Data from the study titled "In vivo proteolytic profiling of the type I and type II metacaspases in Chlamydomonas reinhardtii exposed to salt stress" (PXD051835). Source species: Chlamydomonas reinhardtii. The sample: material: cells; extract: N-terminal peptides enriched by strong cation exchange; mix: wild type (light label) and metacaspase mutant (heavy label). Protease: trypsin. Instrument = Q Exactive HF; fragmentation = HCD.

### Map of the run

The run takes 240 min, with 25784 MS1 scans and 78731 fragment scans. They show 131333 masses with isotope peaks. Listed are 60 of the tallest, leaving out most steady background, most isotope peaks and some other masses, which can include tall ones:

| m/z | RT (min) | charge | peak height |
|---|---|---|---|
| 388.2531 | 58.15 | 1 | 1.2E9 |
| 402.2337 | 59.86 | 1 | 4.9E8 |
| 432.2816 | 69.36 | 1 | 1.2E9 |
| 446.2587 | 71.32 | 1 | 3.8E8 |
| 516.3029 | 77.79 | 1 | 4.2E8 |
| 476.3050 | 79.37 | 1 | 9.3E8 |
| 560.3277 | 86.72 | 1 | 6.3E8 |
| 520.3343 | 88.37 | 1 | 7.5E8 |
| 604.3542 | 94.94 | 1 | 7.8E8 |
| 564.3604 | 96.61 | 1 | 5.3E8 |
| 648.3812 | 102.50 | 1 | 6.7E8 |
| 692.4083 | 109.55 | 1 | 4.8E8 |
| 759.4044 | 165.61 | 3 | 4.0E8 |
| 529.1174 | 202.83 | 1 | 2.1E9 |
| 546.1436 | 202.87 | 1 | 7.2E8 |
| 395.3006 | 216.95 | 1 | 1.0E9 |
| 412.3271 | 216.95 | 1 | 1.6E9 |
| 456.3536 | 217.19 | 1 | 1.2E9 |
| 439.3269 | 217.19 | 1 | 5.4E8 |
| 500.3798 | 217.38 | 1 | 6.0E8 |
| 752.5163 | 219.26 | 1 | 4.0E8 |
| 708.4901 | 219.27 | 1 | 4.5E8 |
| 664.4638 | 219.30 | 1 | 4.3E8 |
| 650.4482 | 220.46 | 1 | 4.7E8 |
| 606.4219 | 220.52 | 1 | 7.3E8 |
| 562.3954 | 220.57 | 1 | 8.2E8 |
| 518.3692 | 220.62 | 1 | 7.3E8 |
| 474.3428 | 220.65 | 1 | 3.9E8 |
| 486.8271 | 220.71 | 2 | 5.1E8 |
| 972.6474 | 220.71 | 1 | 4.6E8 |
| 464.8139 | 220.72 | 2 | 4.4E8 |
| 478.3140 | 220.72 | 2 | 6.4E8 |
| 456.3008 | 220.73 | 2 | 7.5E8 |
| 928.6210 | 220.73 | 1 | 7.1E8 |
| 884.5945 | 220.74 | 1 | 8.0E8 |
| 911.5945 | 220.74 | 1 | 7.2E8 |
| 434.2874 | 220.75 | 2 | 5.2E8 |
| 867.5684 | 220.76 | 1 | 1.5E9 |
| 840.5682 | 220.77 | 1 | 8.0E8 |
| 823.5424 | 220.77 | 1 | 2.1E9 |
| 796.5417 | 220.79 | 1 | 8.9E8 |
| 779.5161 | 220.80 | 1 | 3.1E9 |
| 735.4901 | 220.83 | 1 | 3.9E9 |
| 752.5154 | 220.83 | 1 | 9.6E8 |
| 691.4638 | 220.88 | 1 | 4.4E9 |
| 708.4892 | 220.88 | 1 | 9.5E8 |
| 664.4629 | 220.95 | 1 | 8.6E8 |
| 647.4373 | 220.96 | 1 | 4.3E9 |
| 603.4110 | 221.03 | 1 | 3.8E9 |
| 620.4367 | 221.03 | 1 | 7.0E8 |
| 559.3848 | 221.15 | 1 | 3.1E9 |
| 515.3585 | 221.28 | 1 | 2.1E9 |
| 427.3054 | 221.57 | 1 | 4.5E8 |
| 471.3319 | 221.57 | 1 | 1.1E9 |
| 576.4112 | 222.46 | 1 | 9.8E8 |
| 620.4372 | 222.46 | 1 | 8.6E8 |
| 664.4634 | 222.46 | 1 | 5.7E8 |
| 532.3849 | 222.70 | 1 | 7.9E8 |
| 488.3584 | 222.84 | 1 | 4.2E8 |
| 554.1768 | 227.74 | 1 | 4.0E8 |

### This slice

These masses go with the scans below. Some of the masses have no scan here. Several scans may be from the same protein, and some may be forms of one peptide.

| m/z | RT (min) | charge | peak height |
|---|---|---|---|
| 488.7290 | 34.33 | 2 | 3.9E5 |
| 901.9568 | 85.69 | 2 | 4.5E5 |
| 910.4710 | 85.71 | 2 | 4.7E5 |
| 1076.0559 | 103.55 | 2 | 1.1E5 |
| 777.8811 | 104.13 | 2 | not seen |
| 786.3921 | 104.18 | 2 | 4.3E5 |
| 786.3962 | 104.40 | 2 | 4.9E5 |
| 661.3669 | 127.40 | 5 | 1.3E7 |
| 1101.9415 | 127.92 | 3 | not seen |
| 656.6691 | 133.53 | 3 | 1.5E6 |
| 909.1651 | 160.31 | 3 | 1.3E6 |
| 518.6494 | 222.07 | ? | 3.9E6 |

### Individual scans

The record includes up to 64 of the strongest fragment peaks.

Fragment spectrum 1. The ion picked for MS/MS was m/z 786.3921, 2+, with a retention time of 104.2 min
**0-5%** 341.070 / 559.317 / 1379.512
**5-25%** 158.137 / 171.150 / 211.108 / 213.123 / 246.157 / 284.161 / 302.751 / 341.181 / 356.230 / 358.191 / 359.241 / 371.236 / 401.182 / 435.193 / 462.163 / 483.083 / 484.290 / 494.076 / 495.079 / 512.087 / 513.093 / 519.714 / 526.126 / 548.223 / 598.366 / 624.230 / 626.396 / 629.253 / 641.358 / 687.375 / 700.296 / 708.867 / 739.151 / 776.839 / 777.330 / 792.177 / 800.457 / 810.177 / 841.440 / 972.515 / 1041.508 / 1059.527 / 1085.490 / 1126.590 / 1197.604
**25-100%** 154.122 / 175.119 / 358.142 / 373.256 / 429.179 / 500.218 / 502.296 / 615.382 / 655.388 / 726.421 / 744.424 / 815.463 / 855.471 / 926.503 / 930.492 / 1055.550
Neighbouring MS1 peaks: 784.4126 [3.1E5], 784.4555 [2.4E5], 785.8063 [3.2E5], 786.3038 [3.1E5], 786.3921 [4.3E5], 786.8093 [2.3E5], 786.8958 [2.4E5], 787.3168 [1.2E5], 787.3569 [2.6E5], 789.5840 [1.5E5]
Call: QVM[Oxidation]AAEAEAGPAALAR
P(correct): 0.99
From: Uncharacterized protein (CHLRE_10g462150v5, A0A2K3DBY8)
Matched peaks: y1 (175.119), b2-17 (211.108), y2 (246.157), b3-17 (358.142), y3 (359.241), b4-17 (429.179), y5-17 (484.290), b5-17 (500.218), y6 (598.366), b6-17 (629.253), y7 (655.388), b7-17 (700.296), y8 (726.421), y9 (855.471), y10 (926.503), y11 (1055.550), y12 (1126.590), y13 (1197.604)

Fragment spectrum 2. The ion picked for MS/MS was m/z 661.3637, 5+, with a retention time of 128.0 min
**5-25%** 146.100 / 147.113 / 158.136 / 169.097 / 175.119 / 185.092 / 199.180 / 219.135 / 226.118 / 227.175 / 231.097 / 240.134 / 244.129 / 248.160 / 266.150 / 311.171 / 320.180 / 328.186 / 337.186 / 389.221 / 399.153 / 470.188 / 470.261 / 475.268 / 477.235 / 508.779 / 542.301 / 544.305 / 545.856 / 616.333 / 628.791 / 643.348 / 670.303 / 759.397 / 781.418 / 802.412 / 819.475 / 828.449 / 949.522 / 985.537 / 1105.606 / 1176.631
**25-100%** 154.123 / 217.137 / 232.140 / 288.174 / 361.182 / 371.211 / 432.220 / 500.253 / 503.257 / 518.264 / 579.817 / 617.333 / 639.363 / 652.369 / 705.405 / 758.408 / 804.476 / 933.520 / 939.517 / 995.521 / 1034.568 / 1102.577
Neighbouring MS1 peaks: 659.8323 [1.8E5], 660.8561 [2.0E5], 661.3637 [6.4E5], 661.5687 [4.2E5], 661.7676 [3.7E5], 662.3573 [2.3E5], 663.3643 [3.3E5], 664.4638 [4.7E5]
Call: AAAPVPAAPPAAPVSAAPAAAPAPISPAPAAAPPAAGAR
P(correct): 0.60
From: Uncharacterized protein (CHLRE_17g735350v5, A0A2K3CRC2), if the peptide is right
Matched peaks: y1 (175.119), b4 (311.171), y7^2 (320.180), y11^2 (475.268), y6 (542.301), y7 (639.363), y9 (781.418), y11 (949.522), b12 (985.537), y26-17^2 (1102.577)

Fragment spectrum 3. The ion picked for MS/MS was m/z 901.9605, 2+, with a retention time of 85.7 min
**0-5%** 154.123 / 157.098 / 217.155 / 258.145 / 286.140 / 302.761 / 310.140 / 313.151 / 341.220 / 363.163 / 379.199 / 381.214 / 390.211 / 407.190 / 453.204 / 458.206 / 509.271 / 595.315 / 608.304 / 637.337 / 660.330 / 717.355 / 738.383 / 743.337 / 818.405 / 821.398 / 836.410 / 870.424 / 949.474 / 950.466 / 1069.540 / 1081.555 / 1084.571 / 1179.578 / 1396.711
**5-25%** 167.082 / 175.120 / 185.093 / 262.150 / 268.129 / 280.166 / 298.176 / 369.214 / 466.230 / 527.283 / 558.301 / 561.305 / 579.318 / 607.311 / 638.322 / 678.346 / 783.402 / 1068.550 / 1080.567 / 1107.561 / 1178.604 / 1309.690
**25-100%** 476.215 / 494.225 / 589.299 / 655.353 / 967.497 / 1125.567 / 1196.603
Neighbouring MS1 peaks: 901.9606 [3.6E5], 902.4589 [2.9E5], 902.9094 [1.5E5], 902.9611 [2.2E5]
Call: [Gln->pyro-Glu]-QPTPSLAGTPSQPPAQSR
P(correct): 0.99
From: CCDC81 HU domain-containing protein (CHLRE_03g162950v5, A0A2K3DWI7)
Matched peaks: PS-28 internal (157.098), PS-18 internal (167.082), y1 (175.120), PS internal (185.093), y2 (262.150), TPS-18 internal (268.129), PSL-18 internal (280.166), TPS internal (286.140), PSL internal (298.176), b3 (310.140), PSQ internal (313.151), PSLA internal (369.214), a4 (379.199), y3 (390.211), b4 (407.190), a5 (466.230), b5-18 (476.215), b5 (494.225), PSLAGT internal (527.283), y5 (558.301), a6 (579.318), b6-18 (589.299), b6 (607.311), y6-18 (637.337), y6-17 (638.322), y6 (655.353), b7-18 (660.330), b7 (678.346), b8-18 (717.355), y15-18^2 (738.383), y7 (783.402), b9-18 (818.405), b9 (836.410), y9-18 (949.474), y9-17 (950.466), y9 (967.497), y10 (1068.550), y11-18 (1107.561), y11 (1125.567), y12-18 (1178.604), y12-17 (1179.578), y12 (1196.603), y13 (1309.690), y14 (1396.711)

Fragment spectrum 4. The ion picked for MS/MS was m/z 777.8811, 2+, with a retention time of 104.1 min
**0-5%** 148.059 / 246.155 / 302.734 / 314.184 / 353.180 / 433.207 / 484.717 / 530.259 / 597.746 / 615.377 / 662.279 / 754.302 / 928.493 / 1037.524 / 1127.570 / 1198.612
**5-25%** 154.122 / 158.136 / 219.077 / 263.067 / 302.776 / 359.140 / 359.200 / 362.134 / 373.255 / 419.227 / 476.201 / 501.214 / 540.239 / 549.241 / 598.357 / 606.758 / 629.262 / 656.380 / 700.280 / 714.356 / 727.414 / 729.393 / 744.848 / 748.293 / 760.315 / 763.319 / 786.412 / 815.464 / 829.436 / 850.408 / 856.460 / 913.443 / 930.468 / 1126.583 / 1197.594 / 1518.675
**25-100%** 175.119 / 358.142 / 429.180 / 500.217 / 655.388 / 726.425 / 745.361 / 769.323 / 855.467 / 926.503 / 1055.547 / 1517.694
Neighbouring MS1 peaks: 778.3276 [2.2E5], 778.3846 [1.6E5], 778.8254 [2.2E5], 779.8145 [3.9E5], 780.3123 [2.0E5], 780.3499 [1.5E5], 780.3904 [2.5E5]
Relative to scan 1, the neutral mass is about 17.02 Da lighter. The peaks in common include scan 1's y1, y2, y7, y8, y9, y10, y11 and y12.
Call: [Gln->pyro-Glu]-QVM[Oxidation]AAEAEAGPAALAR
P(correct): 0.99
From: Uncharacterized protein (CHLRE_10g462150v5, A0A2K3DBY8)
Matched peaks: y1 (175.119), y2 (246.155), b3 (358.142), b4 (429.180), b5 (500.217), b6 (629.262), y7 (655.388), y8 (726.425), y9 (855.467), y10 (926.503), y11 (1055.547), y12 (1126.583)

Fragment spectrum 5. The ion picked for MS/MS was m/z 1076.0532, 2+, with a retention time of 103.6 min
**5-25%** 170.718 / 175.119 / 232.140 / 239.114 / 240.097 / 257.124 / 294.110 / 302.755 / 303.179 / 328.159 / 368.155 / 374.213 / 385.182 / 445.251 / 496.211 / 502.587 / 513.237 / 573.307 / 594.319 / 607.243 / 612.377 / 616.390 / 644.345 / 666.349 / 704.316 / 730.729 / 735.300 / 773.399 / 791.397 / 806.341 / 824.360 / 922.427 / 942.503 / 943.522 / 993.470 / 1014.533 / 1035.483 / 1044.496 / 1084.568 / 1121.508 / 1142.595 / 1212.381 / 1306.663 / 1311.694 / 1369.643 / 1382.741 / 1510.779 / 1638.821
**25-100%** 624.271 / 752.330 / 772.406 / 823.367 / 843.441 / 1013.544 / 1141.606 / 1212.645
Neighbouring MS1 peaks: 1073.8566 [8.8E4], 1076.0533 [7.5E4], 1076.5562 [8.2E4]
Call: QQQQQQAVAGAAVAGAAGAAAAGR
P(correct): 0.99
From: Uncharacterized protein (CHLRE_02g144001v5, A0A2K3E3X1)
Matched peaks: y1 (175.119), y2 (232.140), b2-18 (239.114), b2-17 (240.097), b2 (257.124), y3 (303.179), QQA internal (328.159), b3-17 (368.155), y4 (374.213), b3 (385.182), y5 (445.251), b4-17 (496.211), b4 (513.237), y7 (573.307), b5-17 (624.271), y8 (644.345), b6-17 (752.330), y10 (772.406), b7-17 (823.367), y11 (843.441), b8-17 (922.427), y12 (942.503), b9-17 (993.470), y13 (1013.544), y14 (1084.568), y15 (1141.606), y16 (1212.645), y17 (1311.694), y18 (1382.741), y19 (1510.779)

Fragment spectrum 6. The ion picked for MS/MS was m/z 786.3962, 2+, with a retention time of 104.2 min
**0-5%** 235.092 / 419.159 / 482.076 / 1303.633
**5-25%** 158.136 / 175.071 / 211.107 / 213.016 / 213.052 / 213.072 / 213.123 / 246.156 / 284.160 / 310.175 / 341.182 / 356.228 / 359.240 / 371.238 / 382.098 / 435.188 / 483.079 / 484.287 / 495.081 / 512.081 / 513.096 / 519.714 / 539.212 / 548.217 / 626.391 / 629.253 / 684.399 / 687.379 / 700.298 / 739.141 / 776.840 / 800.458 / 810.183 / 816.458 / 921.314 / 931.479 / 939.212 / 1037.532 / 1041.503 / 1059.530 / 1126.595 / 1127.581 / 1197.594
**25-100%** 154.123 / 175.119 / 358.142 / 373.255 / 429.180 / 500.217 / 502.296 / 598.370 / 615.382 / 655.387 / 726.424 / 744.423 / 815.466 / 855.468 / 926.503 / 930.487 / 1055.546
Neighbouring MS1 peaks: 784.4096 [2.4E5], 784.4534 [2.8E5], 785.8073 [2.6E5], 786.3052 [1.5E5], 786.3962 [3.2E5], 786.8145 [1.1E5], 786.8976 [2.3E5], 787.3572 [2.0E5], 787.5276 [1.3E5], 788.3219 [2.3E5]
Same precursor as scan 1 and at about the same time. The peaks in common include scan 1's y2, y3, y6, y7, y8, y9, y10 and y11.
Call: QVM[Oxidation]AAEAEAGPAALAR
P(correct): 0.99
From: Uncharacterized protein (CHLRE_10g462150v5, A0A2K3DBY8)
Matched peaks: y1 (175.119), b2-17 (211.107), y2 (246.156), b3-17 (358.142), y3 (359.240), M[Oxidation]AAE internal (419.159), b4-17 (429.180), y5-17 (484.287), b5-17 (500.217), y6 (598.370), b6-17 (629.253), y7 (655.387), b7-17 (700.298), y8 (726.424), y9 (855.468), y10 (926.503), y11-18 (1037.532), y11 (1055.546)

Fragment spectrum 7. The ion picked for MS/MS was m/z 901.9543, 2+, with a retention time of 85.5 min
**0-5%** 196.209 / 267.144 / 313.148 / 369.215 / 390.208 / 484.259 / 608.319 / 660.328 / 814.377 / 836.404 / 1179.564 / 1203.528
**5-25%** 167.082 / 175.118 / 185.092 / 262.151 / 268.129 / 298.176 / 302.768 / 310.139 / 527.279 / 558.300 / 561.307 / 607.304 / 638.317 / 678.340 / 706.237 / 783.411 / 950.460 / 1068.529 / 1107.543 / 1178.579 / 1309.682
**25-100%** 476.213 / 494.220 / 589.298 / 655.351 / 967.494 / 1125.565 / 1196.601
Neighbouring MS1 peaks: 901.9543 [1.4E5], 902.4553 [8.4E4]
The same precursor as scan 3 and at about the same time. Recurring here: scan 3's y5, y6, y7, y9, y10, y11, y12 and y13.
Call: [Gln->pyro-Glu]-QPTPSLAGTPSQPPAQSR
P(correct): 0.99
From: CCDC81 HU domain-containing protein (CHLRE_03g162950v5, A0A2K3DWI7)
Matched peaks: PS-18 internal (167.082), y1 (175.118), PS internal (185.092), y2 (262.151), PSL internal (298.176), b3 (310.139), PSQ internal (313.148), PSLA internal (369.215), y3 (390.208), b5-18 (476.213), y9^2 (484.259), b5 (494.220), PSLAGT internal (527.279), y5 (558.300), b6-18 (589.298), b6 (607.304), y6-17 (638.317), y6 (655.351), b7-18 (660.328), b7 (678.340), y7 (783.411), b9 (836.404), y9-17 (950.460), y9 (967.494), y10 (1068.529), y11-18 (1107.543), y11 (1125.565), y12-18 (1178.579), y12-17 (1179.564), y12 (1196.601), y13 (1309.682)

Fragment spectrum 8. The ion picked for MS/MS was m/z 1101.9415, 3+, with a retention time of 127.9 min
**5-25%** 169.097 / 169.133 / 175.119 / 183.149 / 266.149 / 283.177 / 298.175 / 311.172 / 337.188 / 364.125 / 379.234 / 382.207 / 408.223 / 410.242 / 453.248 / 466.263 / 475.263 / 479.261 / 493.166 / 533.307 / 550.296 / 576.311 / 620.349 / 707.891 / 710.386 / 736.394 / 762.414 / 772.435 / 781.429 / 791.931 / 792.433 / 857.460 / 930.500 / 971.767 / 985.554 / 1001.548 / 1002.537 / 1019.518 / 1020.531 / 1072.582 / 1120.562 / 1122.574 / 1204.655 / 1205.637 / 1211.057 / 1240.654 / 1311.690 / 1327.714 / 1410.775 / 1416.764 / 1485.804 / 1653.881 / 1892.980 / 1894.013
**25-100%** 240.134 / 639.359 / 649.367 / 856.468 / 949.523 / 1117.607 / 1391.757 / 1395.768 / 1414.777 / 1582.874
Call: AAAPVPAAPPAAPVSAAPAAAPAPISPAPAAAPPAAGAR at M+1
P(correct): 0.90
From: Uncharacterized protein (CHLRE_17g735350v5, A0A2K3CRC2)
Matched peaks: AP internal (169.097), y1 (175.119), AAP internal (240.134), APP internal (266.149), a4 (283.177), PIS internal (298.175), b4 (311.172), PAAP internal (337.188), PAPI internal (379.234), PAAAP internal (408.223), b5 (410.242), PAPIS internal (466.263), y11^2 (475.263), PAAAPA internal (479.261), PVPAAP internal (533.307), y7 (639.359), b8 (649.367), y16^2 (707.891), y8 (710.386), y9 (781.429), y18^2 (791.931), y18^2 iso1 (792.433), y11 (949.523), b12 (985.554), y13 (1117.607), y14 (1204.655), y31^2 (1327.714), b17 (1410.775), y16 (1414.777), y17 (1485.804), y18 (1582.874), y19 (1653.881)

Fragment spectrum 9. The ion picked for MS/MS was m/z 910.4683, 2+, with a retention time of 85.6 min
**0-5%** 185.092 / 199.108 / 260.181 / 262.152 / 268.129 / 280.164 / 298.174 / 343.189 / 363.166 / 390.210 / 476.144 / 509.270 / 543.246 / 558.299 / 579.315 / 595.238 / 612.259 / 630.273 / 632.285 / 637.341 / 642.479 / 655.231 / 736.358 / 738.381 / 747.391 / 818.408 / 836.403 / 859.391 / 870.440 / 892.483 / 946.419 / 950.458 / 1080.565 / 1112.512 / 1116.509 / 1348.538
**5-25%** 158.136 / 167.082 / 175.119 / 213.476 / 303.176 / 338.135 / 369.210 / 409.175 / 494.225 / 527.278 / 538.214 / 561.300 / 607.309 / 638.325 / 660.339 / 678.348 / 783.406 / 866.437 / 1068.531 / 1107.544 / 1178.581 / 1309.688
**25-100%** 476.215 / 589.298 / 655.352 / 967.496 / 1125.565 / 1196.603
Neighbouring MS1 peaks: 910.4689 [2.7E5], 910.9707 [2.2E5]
Against scan 3, this peptide measures about 17.02 Da heavier. The peaks in common include scan 3's y5, y6, y7, y9, y10, y11, y12 and y13.
Call: QPTPSLAGTPSQPPAQSR
P(correct): 0.99
From: CCDC81 HU domain-containing protein (CHLRE_03g162950v5, A0A2K3DWI7)
Matched peaks: PS-18 internal (167.082), y1 (175.119), PS internal (185.092), PT internal (199.108), y2 (262.152), PSL-18 internal (280.164), PSL internal (298.174), y3 (390.210), b5-17 (494.225), y5 (558.299), b6-17 (607.309), y6-18 (637.341), y6-17 (638.325), y6 (655.352), b7-17 (678.348), y15-18^2 (738.381), y15^2 (747.391), y7 (783.406), y8 (870.440), y9-17 (950.458), y9 (967.496), y10 (1068.531), y11-18 (1107.544), y11 (1125.565), y12-18 (1178.581), y12 (1196.603), y13 (1309.688)

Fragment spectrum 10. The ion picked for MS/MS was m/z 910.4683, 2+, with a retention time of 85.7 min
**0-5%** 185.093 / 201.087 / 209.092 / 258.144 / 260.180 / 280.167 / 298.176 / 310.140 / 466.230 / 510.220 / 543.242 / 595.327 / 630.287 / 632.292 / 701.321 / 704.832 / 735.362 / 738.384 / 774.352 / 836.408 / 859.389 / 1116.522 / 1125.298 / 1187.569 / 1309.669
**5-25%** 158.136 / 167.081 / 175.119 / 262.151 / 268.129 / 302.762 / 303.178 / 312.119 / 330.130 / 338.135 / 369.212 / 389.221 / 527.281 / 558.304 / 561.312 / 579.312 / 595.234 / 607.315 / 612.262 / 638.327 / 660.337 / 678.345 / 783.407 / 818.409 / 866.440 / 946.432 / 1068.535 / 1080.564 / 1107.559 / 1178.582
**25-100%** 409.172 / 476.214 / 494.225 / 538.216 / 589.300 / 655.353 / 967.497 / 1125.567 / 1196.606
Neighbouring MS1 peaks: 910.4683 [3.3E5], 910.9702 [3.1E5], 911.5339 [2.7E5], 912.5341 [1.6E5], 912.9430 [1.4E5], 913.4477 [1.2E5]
Same precursor as scan 9 and at about the same time. The peaks in common include scan 9's y2, y5, y6, y7, y9, y10, y11 and y12.
Call: QPTPSLAGTPSQPPAQSR
P(correct): 0.99
From: CCDC81 HU domain-containing protein (CHLRE_03g162950v5, A0A2K3DWI7)
Matched peaks: PS-18 internal (167.081), y1 (175.119), PS internal (185.093), b2-17 (209.092), y2 (262.151), PSL-18 internal (280.167), PSL internal (298.176), b3-17 (310.140), PSLA internal (369.212), b5-17 (494.225), PSLAGT internal (527.281), y5 (558.304), b6-17 (607.315), y6-17 (638.327), y6 (655.353), b7-17 (678.345), b8-17 (735.362), y15-18^2 (738.384), y7 (783.407), b9-17 (836.408), y9 (967.497), y10 (1068.535), y11-18 (1107.559), y11 (1125.567), y12-18 (1178.582), y12 (1196.606)

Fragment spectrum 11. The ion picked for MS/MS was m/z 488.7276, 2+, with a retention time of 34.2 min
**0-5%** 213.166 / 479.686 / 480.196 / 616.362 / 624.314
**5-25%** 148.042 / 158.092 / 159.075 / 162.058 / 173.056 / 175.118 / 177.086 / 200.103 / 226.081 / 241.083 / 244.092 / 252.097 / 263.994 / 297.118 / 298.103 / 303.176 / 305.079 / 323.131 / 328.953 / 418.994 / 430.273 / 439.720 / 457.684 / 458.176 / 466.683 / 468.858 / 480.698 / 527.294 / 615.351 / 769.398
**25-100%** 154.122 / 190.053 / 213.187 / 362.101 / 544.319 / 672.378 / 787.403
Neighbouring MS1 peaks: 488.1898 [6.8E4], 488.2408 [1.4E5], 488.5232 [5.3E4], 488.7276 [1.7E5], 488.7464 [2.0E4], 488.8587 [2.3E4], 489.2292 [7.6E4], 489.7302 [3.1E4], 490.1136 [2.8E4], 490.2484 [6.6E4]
Call: [Acetyl]-M[Oxidation]DGAPGSKR
P(correct): 0.99
From: AB hydrolase-1 domain-containing protein (CHLRE_03g193700v5, A0A2K3DYK2)
Matched peaks: y1-17 (158.092), a1 (162.058), DG internal (173.056), y1 (175.118), b1 (190.053), b2-64 (241.083), DGA internal (244.092), b3-64 (298.103), b2 (305.079), b3 (362.101), y5-17 (527.294), y5 (544.319), y6 (615.351), y7 (672.378), y8-18 (769.398), y8 (787.403)

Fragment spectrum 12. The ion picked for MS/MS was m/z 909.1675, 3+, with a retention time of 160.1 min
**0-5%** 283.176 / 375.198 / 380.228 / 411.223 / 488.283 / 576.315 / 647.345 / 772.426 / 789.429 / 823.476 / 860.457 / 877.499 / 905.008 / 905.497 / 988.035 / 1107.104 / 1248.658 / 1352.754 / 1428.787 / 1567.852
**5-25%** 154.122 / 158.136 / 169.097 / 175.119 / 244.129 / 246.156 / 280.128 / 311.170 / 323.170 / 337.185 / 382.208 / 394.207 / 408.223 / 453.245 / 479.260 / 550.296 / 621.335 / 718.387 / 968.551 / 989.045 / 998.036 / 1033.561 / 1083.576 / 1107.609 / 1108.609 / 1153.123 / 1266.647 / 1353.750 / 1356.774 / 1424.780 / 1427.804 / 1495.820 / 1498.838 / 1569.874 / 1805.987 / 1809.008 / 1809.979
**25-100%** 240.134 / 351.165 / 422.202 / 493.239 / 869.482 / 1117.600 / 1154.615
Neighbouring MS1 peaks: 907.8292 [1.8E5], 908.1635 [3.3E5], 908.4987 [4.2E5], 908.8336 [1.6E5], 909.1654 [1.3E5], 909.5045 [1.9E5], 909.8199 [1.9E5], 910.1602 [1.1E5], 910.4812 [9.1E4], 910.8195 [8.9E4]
Call: APPAAPVSAAPAAAPAPISPAPAAAPPAAGAR
P(correct): 0.20
Not ruled out: ALRAYGDEVLPALLAALNDMLLRAR (0.05)
Different peptides fit this precursor.
From: Uncharacterized protein (CHLRE_17g735350v5, A0A2K3CRC2), if the peptide is right
Matched peaks for the first candidate: b2 (169.097), y1 (175.119), y2 (246.156), b4 (337.185), a5 (380.228), b5 (408.223), y13 (1117.600)

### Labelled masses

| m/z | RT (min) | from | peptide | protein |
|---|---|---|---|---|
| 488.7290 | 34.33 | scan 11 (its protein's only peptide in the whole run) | [Acetyl]-M[Oxidation]DGAPGSKR | AB hydrolase-1 domain-containing protein (A0A2K3DYK2) (rests on one peptide) |
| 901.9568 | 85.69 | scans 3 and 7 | [Gln->pyro-Glu]-QPTPSLAGTPSQPPAQSR | CCDC81 HU domain-containing protein (A0A2K3DWI7) |
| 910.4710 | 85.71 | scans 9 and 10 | QPTPSLAGTPSQPPAQSR | CCDC81 HU domain-containing protein (A0A2K3DWI7) |
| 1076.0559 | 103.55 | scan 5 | QQQQQQAVAGAAVAGAAGAAAAGR | Uncharacterized protein (A0A2K3E3X1) |
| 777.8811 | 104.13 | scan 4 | [Gln->pyro-Glu]-QVM[Oxidation]AAEAEAGPAALAR | Uncharacterized protein (A0A2K3DBY8) |
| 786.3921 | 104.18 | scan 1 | QVM[Oxidation]AAEAEAGPAALAR | Uncharacterized protein (A0A2K3DBY8) |
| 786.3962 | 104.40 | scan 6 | QVM[Oxidation]AAEAEAGPAALAR | Uncharacterized protein (A0A2K3DBY8) |
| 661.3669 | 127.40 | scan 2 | AAAPVPAAPPAAPVSAAPAAAPAPISPAPAAAPPAAGAR (uncertain) | Uncharacterized protein (A0A2K3CRC2), if the peptide is right |
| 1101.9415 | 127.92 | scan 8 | AAAPVPAAPPAAPVSAAPAAAPAPISPAPAAAPPAAGAR at M+1 | Uncharacterized protein (A0A2K3CRC2) |
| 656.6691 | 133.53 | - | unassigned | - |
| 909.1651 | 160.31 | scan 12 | APPAAPVSAAPAAAPAPISPAPAAAPPAAGAR (only a guess) | Uncharacterized protein (A0A2K3CRC2), if the peptide is right |
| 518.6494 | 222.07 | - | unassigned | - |